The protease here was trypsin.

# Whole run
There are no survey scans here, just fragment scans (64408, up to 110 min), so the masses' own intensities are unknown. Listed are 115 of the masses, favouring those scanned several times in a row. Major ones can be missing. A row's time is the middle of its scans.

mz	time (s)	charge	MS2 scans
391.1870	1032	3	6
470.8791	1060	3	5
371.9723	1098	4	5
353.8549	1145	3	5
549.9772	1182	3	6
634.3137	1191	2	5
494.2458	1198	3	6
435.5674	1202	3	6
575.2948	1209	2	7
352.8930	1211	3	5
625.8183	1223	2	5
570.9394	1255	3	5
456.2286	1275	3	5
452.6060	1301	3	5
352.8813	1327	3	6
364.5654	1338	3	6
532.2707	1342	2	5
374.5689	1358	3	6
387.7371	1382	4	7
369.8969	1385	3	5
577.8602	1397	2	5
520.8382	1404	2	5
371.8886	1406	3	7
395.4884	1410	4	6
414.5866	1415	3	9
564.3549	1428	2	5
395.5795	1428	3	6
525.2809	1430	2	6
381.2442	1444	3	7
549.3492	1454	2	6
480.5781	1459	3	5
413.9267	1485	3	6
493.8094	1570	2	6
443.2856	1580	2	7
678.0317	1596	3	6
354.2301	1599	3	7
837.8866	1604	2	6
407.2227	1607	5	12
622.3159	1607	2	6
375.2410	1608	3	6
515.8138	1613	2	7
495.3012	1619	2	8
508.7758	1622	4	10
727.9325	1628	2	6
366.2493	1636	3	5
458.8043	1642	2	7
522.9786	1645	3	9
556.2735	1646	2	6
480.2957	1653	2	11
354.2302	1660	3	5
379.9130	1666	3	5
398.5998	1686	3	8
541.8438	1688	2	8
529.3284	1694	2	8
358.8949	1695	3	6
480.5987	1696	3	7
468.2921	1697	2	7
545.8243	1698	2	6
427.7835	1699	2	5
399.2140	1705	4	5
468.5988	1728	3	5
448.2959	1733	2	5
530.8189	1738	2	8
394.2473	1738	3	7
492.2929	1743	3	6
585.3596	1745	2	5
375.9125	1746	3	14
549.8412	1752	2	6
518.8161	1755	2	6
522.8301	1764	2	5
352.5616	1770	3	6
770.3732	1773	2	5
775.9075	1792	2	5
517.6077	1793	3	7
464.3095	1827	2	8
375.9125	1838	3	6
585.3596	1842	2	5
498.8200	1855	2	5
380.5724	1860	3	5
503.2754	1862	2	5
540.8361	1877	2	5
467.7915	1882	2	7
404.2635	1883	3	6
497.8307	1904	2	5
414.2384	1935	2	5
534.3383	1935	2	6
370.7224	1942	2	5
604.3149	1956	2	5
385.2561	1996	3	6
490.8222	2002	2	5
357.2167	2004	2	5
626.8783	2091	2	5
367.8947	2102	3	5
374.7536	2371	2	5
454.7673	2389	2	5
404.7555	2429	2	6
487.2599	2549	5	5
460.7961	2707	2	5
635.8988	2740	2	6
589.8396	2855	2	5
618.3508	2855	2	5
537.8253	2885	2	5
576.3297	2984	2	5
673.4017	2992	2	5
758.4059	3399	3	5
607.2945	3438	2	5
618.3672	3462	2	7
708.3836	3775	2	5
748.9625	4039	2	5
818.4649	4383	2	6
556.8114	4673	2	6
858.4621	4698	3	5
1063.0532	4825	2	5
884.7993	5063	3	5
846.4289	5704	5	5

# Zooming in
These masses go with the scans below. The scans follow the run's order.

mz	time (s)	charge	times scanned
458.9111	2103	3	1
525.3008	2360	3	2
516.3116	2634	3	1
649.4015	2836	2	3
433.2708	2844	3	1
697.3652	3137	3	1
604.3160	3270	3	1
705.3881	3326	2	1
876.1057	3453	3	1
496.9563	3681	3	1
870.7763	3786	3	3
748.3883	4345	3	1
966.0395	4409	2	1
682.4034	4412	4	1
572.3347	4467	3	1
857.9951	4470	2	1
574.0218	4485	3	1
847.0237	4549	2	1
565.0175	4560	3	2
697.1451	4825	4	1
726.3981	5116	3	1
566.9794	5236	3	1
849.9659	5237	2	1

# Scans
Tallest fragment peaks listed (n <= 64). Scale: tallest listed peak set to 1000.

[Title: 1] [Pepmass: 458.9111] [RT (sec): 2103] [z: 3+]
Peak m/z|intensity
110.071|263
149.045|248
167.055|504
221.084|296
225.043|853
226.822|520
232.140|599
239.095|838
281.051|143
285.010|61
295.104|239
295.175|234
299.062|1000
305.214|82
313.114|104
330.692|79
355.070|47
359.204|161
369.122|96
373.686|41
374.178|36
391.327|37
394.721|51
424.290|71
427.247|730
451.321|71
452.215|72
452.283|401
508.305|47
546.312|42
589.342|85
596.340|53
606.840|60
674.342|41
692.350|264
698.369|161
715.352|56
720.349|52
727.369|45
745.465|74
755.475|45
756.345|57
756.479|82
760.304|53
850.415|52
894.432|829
Proposed peptides: no reliable match

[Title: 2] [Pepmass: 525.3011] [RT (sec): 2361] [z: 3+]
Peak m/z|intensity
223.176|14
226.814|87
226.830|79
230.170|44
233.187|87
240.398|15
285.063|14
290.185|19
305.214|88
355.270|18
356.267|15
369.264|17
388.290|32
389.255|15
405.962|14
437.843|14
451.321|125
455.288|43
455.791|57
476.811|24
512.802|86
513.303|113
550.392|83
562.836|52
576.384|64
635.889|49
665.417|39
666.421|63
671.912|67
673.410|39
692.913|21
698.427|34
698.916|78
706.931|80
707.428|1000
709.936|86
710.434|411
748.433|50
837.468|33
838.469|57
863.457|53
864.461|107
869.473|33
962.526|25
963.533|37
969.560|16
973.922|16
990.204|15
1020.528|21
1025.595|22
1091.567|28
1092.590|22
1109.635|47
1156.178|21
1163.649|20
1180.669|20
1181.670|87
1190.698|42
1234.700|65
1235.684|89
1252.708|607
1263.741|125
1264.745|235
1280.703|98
Proposed peptides: unknown

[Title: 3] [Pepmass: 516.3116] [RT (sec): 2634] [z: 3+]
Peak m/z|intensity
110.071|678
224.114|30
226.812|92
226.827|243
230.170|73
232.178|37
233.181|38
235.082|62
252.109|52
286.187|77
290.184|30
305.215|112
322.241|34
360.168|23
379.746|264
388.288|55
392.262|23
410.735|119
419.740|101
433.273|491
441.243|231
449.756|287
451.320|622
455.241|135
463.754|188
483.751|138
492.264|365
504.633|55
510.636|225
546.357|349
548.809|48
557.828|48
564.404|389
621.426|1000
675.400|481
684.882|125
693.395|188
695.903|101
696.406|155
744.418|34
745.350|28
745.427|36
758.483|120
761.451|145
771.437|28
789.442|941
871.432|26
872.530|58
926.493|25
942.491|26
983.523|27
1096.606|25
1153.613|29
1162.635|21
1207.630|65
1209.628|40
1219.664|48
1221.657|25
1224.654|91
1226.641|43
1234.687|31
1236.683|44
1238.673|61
Proposed peptides: {"(tmtpro)-QLENHGLK(tmtpro)": 0.99}
What each peak is:
mz,ion
451.320,y1
564.404,y2
621.426,y3
758.483,y4
379.746,y4^2+
872.530,y5
557.828,y7^2+
433.273,b1
546.357,b2
675.400,b3
789.442,b4
926.493,b5
463.754,b5^2+
983.523,b6
492.264,b6^2+
1096.606,b7
548.809,b7^2+
771.437,b4-H2O
455.241,b5-NH3^2+
483.751,b6-NH3^2+
761.451,a4
510.636,p-NH3^3+
224.114,NH-CO internal
252.109,NH internal
110.071,immonium H
305.215,cleaved tag

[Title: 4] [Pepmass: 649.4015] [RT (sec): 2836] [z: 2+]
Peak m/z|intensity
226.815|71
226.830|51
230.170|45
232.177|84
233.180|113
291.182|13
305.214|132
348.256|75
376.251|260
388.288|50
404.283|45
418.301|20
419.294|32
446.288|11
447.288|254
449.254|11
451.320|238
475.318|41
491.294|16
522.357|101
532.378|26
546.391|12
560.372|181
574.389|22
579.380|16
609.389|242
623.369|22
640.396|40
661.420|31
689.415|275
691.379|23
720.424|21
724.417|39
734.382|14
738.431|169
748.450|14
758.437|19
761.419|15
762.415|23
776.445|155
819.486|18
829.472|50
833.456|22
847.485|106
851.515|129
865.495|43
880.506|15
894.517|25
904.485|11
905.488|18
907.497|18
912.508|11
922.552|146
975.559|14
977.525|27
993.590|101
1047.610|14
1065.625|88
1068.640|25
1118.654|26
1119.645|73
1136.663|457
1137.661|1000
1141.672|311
Proposed peptides: {"(tmtpro)-AALESAK(tmtpro)": 0.99}
What each peak is:
mz,ion
451.320,y1
522.357,y2
609.389,y3
738.431,y4
851.515,y5
922.552,y6
376.251,b1
447.288,b2
560.372,b3
689.415,b4
776.445,b5
847.485,b6
720.424,y4-H2O
758.437,b5-H2O
829.472,b6-H2O
348.256,a1
419.294,a2
532.378,a3
661.420,a4
748.450,a5
819.486,a6
640.396,p-H2O^2+
305.214,cleaved tag

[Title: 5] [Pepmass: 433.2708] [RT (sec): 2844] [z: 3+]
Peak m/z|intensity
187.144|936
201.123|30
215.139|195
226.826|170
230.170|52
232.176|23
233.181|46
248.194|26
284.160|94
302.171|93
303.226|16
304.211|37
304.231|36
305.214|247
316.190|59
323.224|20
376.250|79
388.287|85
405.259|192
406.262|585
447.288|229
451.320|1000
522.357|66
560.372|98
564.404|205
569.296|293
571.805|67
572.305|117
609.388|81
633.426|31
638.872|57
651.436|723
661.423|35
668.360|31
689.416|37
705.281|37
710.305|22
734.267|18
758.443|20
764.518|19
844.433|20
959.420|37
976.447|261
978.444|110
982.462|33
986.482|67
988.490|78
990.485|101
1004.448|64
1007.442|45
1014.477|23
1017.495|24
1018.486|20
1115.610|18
Same neutral mass as scan 4, at another charge and at about the same time. Shared peaks include that scan's b1, b2, b3, b4, y1, y2 and y3.
Proposed peptides: {"(tmtpro)-AALESAK(tmtpro)": 0.99}
What each peak is:
mz,ion
451.320,y1
522.357,y2
609.388,y3
376.250,b1
447.288,b2
560.372,b3
689.416,b4
758.443,b5-H2O
661.423,a4
305.214,cleaved tag

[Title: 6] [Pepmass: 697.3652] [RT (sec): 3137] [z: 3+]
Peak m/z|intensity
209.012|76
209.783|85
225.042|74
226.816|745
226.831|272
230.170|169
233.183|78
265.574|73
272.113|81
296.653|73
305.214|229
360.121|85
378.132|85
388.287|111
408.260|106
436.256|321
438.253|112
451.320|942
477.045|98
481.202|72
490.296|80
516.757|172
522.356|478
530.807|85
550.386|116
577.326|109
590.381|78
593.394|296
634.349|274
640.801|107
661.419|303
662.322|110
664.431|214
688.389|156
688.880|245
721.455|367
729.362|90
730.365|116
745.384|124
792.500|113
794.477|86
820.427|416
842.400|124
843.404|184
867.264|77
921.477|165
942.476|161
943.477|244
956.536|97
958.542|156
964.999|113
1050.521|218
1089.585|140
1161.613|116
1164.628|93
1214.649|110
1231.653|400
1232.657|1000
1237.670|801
Proposed peptides: {"(tmtpro)-NASGWTEM(ox)TAGAAAK(tmtpro)": 0.99}
What each peak is:
mz,ion
451.320,y1
522.356,y2
593.394,y3
664.431,y4
721.455,y5
792.500,y6
490.296,b2
577.326,b3
634.349,b4
820.427,b5
921.477,b6
1050.521,b7
360.121,TEM(ox)-H2O internal
378.132,TEM(ox) internal
305.214,cleaved tag

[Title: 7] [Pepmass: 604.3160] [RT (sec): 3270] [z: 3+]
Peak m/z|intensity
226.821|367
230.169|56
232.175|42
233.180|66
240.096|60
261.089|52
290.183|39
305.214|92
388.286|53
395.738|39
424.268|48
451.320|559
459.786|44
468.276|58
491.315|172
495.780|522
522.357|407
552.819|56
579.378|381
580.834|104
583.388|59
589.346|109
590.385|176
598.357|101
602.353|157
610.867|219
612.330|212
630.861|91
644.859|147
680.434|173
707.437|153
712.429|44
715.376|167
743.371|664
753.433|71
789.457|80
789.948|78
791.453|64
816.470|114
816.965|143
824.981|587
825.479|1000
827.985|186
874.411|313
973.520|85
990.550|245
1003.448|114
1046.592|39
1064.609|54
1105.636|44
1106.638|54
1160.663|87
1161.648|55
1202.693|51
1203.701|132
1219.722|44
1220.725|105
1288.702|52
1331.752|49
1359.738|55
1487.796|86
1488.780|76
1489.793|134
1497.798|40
Proposed peptides: {"(tmtpro)-YSGMMEQTGAK(tmtpro)": 0.99}
What each peak is:
mz,ion
451.320,y1
522.357,y2
579.378,y3
468.276,b1
612.330,b3
743.371,b4
874.411,b5
1003.448,b6
791.453,y5-NH3
395.738,y5-H2O^2+
715.376,a4
305.214,cleaved tag

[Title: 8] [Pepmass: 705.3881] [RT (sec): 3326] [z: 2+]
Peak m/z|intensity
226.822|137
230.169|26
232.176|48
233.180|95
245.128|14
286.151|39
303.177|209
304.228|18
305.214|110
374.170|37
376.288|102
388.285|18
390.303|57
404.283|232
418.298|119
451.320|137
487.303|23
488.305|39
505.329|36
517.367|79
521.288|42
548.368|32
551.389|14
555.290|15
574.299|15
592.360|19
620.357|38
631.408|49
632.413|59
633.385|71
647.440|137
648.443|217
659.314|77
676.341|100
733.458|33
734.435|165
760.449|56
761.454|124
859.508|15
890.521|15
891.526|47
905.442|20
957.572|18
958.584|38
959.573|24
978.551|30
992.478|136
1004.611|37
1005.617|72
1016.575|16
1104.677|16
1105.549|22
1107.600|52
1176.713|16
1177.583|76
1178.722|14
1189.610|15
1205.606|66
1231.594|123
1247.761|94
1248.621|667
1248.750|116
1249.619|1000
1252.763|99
Proposed peptides: {"(tmtpro)-LSQTPFEQR": 0.99}
What each peak is:
mz,ion
303.177,y2
676.341,y5
905.442,y7
992.478,y8
418.298,b1
505.329,b2
633.385,b3
734.435,b4
978.551,b6
1107.600,b7
286.151,y2-NH3
659.314,y5-NH3
390.303,a1
305.214,cleaved tag

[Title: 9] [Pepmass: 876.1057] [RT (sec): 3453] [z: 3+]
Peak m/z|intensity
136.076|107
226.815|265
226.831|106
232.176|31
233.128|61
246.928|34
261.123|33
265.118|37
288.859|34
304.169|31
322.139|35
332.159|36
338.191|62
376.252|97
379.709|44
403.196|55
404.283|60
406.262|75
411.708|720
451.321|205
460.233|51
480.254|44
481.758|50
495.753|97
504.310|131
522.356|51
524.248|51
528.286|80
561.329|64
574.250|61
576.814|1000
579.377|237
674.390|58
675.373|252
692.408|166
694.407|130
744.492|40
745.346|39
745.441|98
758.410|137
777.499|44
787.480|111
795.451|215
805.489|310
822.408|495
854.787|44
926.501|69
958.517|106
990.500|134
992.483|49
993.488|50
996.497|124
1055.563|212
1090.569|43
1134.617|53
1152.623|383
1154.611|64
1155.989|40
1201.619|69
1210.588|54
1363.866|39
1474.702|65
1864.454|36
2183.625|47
Proposed peptides: {"(tmtpro)-AQGNM(ox)PAYGYTPPYTDGAK(tmtpro)": 0.99}
What each peak is:
mz,ion
451.321,y1
522.356,y2
579.377,y3
694.407,y4
795.451,y5
958.517,y6
1055.563,y7
528.286,y7^2+
1152.623,y8
576.814,y8^2+
376.252,b1
504.310,b2
561.329,b3
675.373,b4
822.408,b5
990.500,b7
1210.588,b9
1474.702,b11
1134.617,y8-H2O
758.410,b5-CH4SO
926.501,b7-CH4SO
233.128,PY-CO internal
261.123,PY internal
265.118,YT internal
322.139,GYT internal
332.159,PAY internal
574.250,PPYTD internal
136.076,immonium Y

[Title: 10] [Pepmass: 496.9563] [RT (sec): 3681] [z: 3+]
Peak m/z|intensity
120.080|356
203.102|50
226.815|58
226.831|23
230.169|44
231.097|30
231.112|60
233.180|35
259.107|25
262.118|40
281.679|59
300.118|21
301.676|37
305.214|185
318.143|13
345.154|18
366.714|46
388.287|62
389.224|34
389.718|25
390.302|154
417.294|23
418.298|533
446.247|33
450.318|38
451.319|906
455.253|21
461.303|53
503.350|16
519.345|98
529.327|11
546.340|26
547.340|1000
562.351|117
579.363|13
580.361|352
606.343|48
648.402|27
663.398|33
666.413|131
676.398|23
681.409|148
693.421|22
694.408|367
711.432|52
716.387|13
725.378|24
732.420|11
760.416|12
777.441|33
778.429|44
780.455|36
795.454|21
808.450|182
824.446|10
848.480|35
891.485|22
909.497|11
Proposed peptides: {"(tmtpro)-IEFNTEK(tmtpro)": 0.99}
What each peak is:
mz,ion
451.319,y1
580.361,y2
681.409,y3
795.454,y4
418.298,b1
547.340,b2
694.408,b3
808.450,b4
909.497,b5
562.351,y2-H2O
281.679,y2-H2O^2+
663.398,y3-H2O
777.441,y4-H2O
778.429,y4-NH3
389.224,y4-H2O^2+
389.718,y4-NH3^2+
529.327,b2-H2O
676.398,b3-H2O
891.485,b5-H2O
390.302,a1
519.345,a2
666.413,a3
780.455,a4
203.102,TE-CO internal
231.097,TE internal
262.118,FN internal
120.080,immonium F
305.214,cleaved tag

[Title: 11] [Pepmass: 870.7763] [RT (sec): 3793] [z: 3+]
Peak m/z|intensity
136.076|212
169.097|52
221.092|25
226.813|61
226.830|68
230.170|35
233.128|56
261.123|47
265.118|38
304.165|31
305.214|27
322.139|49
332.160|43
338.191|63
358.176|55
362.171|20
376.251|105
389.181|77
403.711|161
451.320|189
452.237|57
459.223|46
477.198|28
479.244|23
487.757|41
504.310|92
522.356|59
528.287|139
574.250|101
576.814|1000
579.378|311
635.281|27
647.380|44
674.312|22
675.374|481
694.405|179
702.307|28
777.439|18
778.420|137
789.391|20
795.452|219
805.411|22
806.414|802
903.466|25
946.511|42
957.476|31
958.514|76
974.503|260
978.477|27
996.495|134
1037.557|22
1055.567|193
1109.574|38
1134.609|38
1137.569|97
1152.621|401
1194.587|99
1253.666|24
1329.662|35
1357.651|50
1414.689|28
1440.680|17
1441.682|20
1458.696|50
Relative to scan 9, this peptide measures about 15.99 Da lighter. The peaks in common include that scan's y3, y4, y5, y6, y7, y7^2+, y8 and y8^2+. Moved by the same mass: that scan's b5 to 806.414, b7 to 974.503, b9 to 1194.587, b11 to 1458.696.
Proposed peptides: {"(tmtpro)-AQGNMPAYGYTPPYTDGAK(tmtpro)": 0.99}
What each peak is:
mz,ion
451.320,y1
522.356,y2
579.378,y3
694.405,y4
795.452,y5
958.514,y6
1055.567,y7
528.287,y7^2+
1152.621,y8
576.814,y8^2+
1253.666,y9
376.251,b1
504.310,b2
675.374,b4
806.414,b5
903.466,b6
974.503,b7
1137.569,b8
1194.587,b9
1357.651,b10
1458.696,b11
777.439,y5-H2O
778.420,y5-NH3
1037.557,y7-H2O
1134.609,y8-H2O
789.391,b5-NH3
957.476,b7-NH3
1440.680,b11-H2O
1441.682,b11-NH3
647.380,a4
946.511,a7
1109.574,a8
1329.662,a10
169.097,PA internal
221.092,YG internal
233.128,PY-CO internal
261.123,PY internal
265.118,YT internal
322.139,GYT internal
332.160,PAY internal
358.176,PPY internal
362.171,YTP internal
389.181,PAYG internal
459.223,YTPP internal
477.198,PYTD internal
574.250,PPYTD internal
136.076,immonium Y
305.214,cleaved tag

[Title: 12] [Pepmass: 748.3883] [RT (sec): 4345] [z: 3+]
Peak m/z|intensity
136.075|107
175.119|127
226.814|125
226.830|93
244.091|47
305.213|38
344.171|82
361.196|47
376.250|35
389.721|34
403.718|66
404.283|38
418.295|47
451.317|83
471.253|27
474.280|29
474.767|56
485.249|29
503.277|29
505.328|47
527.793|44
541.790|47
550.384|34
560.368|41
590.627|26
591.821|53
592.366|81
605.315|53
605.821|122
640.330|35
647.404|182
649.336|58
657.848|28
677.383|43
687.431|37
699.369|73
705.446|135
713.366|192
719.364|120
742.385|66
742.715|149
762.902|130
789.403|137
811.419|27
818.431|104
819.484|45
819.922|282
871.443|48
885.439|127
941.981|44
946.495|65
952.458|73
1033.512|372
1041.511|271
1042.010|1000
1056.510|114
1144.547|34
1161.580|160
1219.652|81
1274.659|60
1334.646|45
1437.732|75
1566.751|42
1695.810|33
Proposed peptides: {"(tmtpro)-SREEYLQSQVNMLWR": 0.99}
What each peak is:
mz,ion
175.119,y1
361.196,y2
474.280,y3
605.315,y4
719.364,y5
818.431,y6
946.495,y7
1033.512,y8
1161.580,y9
1274.659,y10
1437.732,y11
1566.751,y12
1695.810,y13
677.383,b3
403.718,b4^2+
485.249,b5^2+
541.790,b6^2+
605.821,b7^2+
649.336,b8^2+
713.366,b9^2+
762.902,b10^2+
819.922,b11^2+
885.439,b12^2+
941.981,b13^2+
344.171,y2-NH3
1144.547,y9-NH3
789.403,b4-NH3
952.458,b5-NH3
640.330,b8-H2O^2+
742.385,p-H2O^3+
742.715,p-NH3^3+
136.075,immonium Y
305.213,cleaved tag

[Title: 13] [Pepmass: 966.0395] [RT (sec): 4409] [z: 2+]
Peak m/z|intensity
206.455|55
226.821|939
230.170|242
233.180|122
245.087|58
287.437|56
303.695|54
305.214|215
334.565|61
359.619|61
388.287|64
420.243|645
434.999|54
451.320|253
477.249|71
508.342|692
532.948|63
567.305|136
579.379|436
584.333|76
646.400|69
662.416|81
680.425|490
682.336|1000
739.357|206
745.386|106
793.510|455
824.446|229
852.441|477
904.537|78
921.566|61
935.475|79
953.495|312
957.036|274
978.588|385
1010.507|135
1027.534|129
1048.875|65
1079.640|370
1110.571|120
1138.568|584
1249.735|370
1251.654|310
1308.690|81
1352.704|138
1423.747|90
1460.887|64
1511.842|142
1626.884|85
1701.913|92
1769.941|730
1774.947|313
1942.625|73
Proposed peptides: {"(tmtpro)-DFDGLTGQLTAGK(tmtpro)": 0.99}
What each peak is:
mz,ion
451.320,y1
508.342,y2
579.379,y3
680.425,y4
793.510,y5
921.566,y6
978.588,y7
1079.640,y8
1249.735,y10
1511.842,y12
420.243,b1
567.305,b2
682.336,b3
739.357,b4
852.441,b5
953.495,b6
1010.507,b7
1138.568,b8
1251.654,b9
1352.704,b10
1423.747,b11
662.416,y4-H2O
904.537,y6-NH3
935.475,b6-H2O
824.446,a5
1110.571,a8
957.036,p-H2O^2+
305.214,cleaved tag

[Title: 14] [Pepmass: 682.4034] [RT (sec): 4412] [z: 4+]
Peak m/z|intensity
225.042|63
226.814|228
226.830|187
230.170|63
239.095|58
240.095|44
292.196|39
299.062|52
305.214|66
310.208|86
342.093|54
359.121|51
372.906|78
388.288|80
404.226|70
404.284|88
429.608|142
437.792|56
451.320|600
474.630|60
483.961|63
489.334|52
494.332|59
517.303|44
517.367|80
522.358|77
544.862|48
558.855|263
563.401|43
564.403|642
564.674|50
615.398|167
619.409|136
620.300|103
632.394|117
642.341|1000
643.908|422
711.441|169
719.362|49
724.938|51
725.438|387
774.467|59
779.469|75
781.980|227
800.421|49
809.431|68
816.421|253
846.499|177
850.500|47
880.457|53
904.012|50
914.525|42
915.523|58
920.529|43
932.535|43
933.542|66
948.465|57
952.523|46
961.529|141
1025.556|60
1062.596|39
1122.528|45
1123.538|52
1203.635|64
Proposed peptides: {"(tmtpro)-HK(tmtpro)IEIGYLEN(deam)DQLLK(tmtpro)": 0.98}
What each peak is:
mz,ion
451.320,y1
564.403,y2
437.792,b2^2+
292.196,b2^3+
494.332,b3^2+
558.855,b4^2+
372.906,b4^3+
615.398,b5^2+
643.908,b6^2+
429.608,b6^3+
725.438,b7^2+
483.961,b7^3+
781.980,b8^2+
846.499,b9^2+
564.674,b9^3+
904.012,b10^2+
961.529,b11^2+
1025.556,b12^2+
952.523,b11-H2O^2+
359.121,N(deam)DQ internal
305.214,cleaved tag

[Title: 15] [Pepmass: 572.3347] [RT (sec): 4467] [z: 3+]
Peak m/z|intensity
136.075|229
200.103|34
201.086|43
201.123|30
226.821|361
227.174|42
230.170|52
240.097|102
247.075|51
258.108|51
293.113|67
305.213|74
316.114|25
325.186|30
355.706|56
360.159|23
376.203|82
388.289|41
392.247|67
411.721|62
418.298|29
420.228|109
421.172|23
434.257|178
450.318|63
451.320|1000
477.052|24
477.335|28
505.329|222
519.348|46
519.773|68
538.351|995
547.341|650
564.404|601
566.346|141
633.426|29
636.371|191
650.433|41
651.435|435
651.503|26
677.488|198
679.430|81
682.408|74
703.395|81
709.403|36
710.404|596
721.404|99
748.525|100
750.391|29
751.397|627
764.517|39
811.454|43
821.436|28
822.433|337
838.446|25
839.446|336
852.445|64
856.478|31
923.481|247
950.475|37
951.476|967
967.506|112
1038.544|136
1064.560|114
Proposed peptides: {"(tmtpro)-SLMDAEIISK(tmtpro)": 0.99}
What each peak is:
mz,ion
451.320,y1
538.351,y2
651.435,y3
764.517,y4
392.247,b1
505.329,b2
636.371,b3
751.397,b4
822.433,b5
951.476,b6
1064.560,b7
633.426,y3-H2O
477.335,a2
923.481,a6
201.086,AE internal
201.123,IS internal
227.174,II internal
247.075,MD internal
316.114,DAE internal
360.159,LMD internal
305.213,cleaved tag

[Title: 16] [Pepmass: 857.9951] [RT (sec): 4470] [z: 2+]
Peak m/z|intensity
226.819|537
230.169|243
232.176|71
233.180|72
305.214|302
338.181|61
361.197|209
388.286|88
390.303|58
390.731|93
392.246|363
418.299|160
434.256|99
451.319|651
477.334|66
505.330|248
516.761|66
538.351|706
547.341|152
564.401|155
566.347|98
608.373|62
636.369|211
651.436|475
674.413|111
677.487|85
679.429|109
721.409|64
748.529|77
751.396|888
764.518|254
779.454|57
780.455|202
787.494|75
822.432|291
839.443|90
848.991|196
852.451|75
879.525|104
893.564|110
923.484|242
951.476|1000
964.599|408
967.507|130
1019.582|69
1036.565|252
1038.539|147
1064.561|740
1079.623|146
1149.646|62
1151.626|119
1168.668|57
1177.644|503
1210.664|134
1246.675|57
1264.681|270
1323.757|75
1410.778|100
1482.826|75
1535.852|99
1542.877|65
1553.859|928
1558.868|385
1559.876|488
The same neutral mass as scan 15, at another charge and at about the same time. Shared peaks include scan 15's b4, b5, b6, b7, y1, y2, y3 and y4.
Proposed peptides: {"(tmtpro)-SLMDAEIISK(tmtpro)": 0.99}
What each peak is:
mz,ion
451.319,y1
538.351,y2
651.436,y3
764.518,y4
893.564,y5
964.599,y6
1079.623,y7
1210.664,y8
1323.757,y9
392.246,b1
505.330,b2
636.369,b3
751.396,b4
822.432,b5
951.476,b6
1064.561,b7
1177.644,b8
1264.681,b9
1246.675,b9-H2O
477.334,a2
608.373,a3
923.484,a6
1036.565,a7
1149.646,a8
848.991,p-H2O^2+
305.214,cleaved tag
Apparently also in the isolation window: (tmtpro)-ELYEQALLK(tmtpro) (2+, m/z 858.02): b2 547.341, y2 564.401, y3 677.487, y4 748.529, b4 839.443, b5 967.507, b6 1038.539, b7 1151.626

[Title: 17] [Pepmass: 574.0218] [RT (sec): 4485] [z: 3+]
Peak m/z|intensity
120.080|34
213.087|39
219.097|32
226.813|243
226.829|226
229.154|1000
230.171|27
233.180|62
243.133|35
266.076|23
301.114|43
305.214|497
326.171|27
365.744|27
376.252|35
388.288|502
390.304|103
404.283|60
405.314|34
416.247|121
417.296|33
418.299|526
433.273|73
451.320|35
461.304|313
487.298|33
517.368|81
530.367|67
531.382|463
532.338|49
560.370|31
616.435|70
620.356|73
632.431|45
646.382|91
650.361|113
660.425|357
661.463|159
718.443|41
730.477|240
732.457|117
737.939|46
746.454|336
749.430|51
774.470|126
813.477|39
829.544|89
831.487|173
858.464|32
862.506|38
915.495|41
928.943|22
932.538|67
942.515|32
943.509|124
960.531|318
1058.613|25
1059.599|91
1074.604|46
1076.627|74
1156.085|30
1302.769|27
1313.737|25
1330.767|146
Proposed peptides: {"(tmtpro)-ILENGEVK(tmtpro)PL": 0.99}
What each peak is:
mz,ion
229.154,y2
661.463,y3
1302.769,y9
418.299,b1
531.382,b2
660.425,b3
774.470,b4
831.487,b5
960.531,b6
1059.599,b7
746.454,b8^2+
813.477,b5-H2O
942.515,b6-H2O
943.509,b6-NH3
737.939,b8-NH3^2+
390.304,a1
632.431,a3
932.538,a6
243.133,LE internal
301.114,ENG internal
718.443,GEVK(tmtpro) internal
305.214,cleaved tag

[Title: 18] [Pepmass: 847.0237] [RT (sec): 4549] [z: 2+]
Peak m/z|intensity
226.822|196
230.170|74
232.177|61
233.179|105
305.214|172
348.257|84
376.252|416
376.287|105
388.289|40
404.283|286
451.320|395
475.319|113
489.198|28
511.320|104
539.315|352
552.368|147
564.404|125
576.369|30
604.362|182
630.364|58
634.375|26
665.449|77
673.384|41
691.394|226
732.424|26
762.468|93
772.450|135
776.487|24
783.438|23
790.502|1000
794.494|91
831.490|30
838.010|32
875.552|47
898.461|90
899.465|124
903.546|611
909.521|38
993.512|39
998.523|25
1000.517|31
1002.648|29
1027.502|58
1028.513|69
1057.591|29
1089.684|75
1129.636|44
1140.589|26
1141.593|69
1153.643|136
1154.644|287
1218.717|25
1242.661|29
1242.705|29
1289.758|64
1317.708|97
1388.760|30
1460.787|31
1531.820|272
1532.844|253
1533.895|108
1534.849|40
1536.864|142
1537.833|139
Proposed peptides: {"(tmtpro)-VAESVIPEIK(tmtpro)": 0.99}
What each peak is:
mz,ion
451.320,y1
564.404,y2
790.502,y4
1002.648,y6
1089.684,y7
1218.717,y8
1289.758,y9
404.283,b1
475.319,b2
604.362,b3
691.394,b4
903.546,b6
1129.636,b8
673.384,b4-H2O
772.450,b5-H2O
376.287,a1
576.369,a3
875.552,a6
838.010,p-H2O^2+
305.214,cleaved tag
Apparently also in the isolation window: (tmtpro)-AYPFDELTK(tmtpro) (2+, m/z 846.48): b2 539.315, y2 552.368, y3 665.449, b4 783.438, y4 794.494, b5 898.461, y5 909.521, b6 1027.502, b7 1140.589, y7 1153.643

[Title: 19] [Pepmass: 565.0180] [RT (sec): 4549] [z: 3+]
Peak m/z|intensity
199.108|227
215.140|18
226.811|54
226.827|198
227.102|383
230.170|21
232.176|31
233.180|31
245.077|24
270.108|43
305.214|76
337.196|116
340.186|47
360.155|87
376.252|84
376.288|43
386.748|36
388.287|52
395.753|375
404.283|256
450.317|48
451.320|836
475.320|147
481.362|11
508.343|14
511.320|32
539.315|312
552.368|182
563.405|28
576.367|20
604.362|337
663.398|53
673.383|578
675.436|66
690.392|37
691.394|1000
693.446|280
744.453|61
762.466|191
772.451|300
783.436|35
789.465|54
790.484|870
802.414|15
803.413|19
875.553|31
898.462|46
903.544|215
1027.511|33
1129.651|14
The same neutral mass as scan 18, in a different charge state and at about the same time. Shared peaks include scan 18's b1, b2, b3, b4, b6, b8 and y1.
Proposed peptides: {"(tmtpro)-VAESVIPEIK(tmtpro)": 0.99}
What each peak is:
mz,ion
451.320,y1
693.446,y3
395.753,y4^2+
404.283,b1
475.320,b2
604.362,b3
691.394,b4
903.544,b6
1129.651,b8
675.436,y3-H2O
386.748,y4-H2O^2+
673.383,b4-H2O
772.451,b5-H2O
376.288,a1
576.367,a3
663.398,a4
875.553,a6
199.108,PE-CO internal
227.102,PE internal
340.186,IPE internal
305.214,cleaved tag

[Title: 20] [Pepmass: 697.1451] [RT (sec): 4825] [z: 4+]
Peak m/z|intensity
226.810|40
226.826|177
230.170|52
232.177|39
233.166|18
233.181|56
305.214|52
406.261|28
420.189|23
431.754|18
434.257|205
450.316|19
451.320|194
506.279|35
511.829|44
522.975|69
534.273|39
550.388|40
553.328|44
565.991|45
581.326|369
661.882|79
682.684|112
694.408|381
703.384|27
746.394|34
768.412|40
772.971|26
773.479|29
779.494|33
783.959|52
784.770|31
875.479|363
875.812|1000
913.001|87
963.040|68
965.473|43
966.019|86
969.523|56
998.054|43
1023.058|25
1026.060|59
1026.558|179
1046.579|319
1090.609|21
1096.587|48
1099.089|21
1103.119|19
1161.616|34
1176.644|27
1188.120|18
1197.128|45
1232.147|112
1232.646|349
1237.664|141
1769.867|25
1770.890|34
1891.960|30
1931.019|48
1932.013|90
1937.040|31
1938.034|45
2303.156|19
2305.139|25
Proposed peptides: {"(tmtpro)-EFIPAVEEGFK(tmtpro)EQTVK(tmtpro) plus a sodium ion in place of a proton (+21.982 Da), site not determined": 0.90}
What each peak is:
mz,ion
451.320,y1
550.388,y2
779.494,y4
783.959,y8^2+
522.975,y8^3+
565.991,y9^3+
913.001,y10^2+
998.054,y12^2+
1046.579,y13^2+
1103.119,y14^2+
784.770,y15^3+
434.257,b1
581.326,b2
694.408,b3
1090.609,b7
406.261,a1
553.328,a2
305.214,cleaved tag

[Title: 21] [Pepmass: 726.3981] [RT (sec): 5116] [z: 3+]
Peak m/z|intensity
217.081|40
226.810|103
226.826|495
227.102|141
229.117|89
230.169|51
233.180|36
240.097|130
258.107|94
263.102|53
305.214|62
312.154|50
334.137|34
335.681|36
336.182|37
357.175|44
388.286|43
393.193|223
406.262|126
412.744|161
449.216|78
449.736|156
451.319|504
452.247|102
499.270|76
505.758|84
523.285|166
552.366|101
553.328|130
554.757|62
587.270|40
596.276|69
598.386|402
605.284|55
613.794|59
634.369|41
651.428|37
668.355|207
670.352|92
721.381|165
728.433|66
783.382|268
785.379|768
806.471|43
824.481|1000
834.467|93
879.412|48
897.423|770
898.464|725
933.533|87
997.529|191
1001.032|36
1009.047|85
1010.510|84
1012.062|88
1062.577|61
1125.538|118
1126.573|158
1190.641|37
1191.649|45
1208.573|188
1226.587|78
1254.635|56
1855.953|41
Proposed peptides: {"(tmtpro)-M(ox)AFDLVEQVPEFK(tmtpro)": 0.99}
What each peak is:
mz,ion
451.319,y1
598.386,y2
824.481,y4
412.744,y4^2+
452.247,b1
523.285,b2
670.352,b3
785.379,b4
898.464,b5
997.529,b6
1126.573,b7
1254.635,b8
806.471,y4-H2O
721.381,b4-CH4SO
834.467,b5-CH4SO
933.533,b6-CH4SO
1062.577,b7-CH4SO
1190.641,b8-CH4SO
227.102,PE internal
229.117,DL internal
240.097,EQ-H2O internal
258.107,EQ internal
263.102,FD internal
334.137,AFD internal
357.175,VEQ internal
305.214,cleaved tag
1191.649,b8-CH4SO isotope

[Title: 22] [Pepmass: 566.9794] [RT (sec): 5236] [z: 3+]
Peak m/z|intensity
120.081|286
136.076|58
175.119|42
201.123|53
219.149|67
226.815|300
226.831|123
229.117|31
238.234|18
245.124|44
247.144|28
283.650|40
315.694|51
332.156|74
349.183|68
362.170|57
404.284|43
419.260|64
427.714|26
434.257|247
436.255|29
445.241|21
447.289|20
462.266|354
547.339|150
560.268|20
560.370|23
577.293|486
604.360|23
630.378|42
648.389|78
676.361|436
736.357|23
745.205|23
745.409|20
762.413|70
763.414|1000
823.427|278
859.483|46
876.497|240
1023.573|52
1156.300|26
Proposed peptides: {"(tmtpro)-EITDIFVDISSR": 0.99}
What each peak is:
mz,ion
175.119,y1
349.183,y3
462.266,y4
577.293,y5
676.361,y6
823.427,y7
434.257,b1
547.339,b2
648.389,b3
763.414,b4
876.497,b5
1023.573,b6
245.124,y2-NH3
332.156,y3-NH3
445.241,y4-NH3
560.268,y5-NH3
630.378,b3-H2O
745.409,b4-H2O
201.123,IS internal
219.149,FV-CO internal
229.117,DI internal
247.144,FV internal
362.170,FVD internal
120.081,immonium F

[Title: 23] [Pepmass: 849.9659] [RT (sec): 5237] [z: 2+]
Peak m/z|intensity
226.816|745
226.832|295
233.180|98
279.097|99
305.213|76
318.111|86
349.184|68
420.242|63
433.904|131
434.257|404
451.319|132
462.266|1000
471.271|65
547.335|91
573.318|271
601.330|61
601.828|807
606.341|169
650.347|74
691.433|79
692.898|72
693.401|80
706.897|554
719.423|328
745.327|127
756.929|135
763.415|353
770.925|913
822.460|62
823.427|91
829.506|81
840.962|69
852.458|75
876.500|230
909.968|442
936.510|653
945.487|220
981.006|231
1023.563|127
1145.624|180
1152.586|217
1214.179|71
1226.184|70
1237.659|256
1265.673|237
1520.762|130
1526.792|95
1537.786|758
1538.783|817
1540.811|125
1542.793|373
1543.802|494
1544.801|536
The same neutral mass as scan 22, in a different charge state and at about the same time. Recurring here: that scan's b1, b2, b4, b5, b6, y3, y4 and y7.
Proposed peptides: {"(tmtpro)-EITDIFVDISSR": 0.99}
What each peak is:
mz,ion
349.184,y3
462.266,y4
823.427,y7
936.510,y8
1152.586,y10
1265.673,y11
434.257,b1
547.335,b2
763.415,b4
876.500,b5
1023.563,b6
1237.659,b8
840.962,p-H2O^2+
305.213,cleaved tag

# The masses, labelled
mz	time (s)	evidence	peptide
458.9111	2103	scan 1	no label
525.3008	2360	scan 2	no label
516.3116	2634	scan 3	(tmtpro)-QLENHGLK(tmtpro)
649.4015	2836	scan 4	(tmtpro)-AALESAK(tmtpro)
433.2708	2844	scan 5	(tmtpro)-AALESAK(tmtpro)
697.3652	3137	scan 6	(tmtpro)-NASGWTEM(ox)TAGAAAK(tmtpro)
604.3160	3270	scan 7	(tmtpro)-YSGMMEQTGAK(tmtpro)
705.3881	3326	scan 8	(tmtpro)-LSQTPFEQR
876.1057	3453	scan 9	(tmtpro)-AQGNM(ox)PAYGYTPPYTDGAK(tmtpro)
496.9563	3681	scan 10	(tmtpro)-IEFNTEK(tmtpro)
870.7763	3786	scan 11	(tmtpro)-AQGNMPAYGYTPPYTDGAK(tmtpro)
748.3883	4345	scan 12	(tmtpro)-SREEYLQSQVNMLWR
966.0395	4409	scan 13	(tmtpro)-DFDGLTGQLTAGK(tmtpro)
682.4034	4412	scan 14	(tmtpro)-HK(tmtpro)IEIGYLEN(deam)DQLLK(tmtpro)
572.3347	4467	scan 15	(tmtpro)-SLMDAEIISK(tmtpro)
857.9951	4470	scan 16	(tmtpro)-SLMDAEIISK(tmtpro)
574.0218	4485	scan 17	(tmtpro)-ILENGEVK(tmtpro)PL
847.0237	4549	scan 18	(tmtpro)-VAESVIPEIK(tmtpro)
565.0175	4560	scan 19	(tmtpro)-VAESVIPEIK(tmtpro)
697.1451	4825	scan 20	(tmtpro)-EFIPAVEEGFK(tmtpro)EQTVK(tmtpro) with a sodium ion in place of a proton (+21.982 Da); the site is not settled
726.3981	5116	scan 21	(tmtpro)-M(ox)AFDLVEQVPEFK(tmtpro)
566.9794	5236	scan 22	(tmtpro)-EITDIFVDISSR
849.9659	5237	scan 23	(tmtpro)-EITDIFVDISSR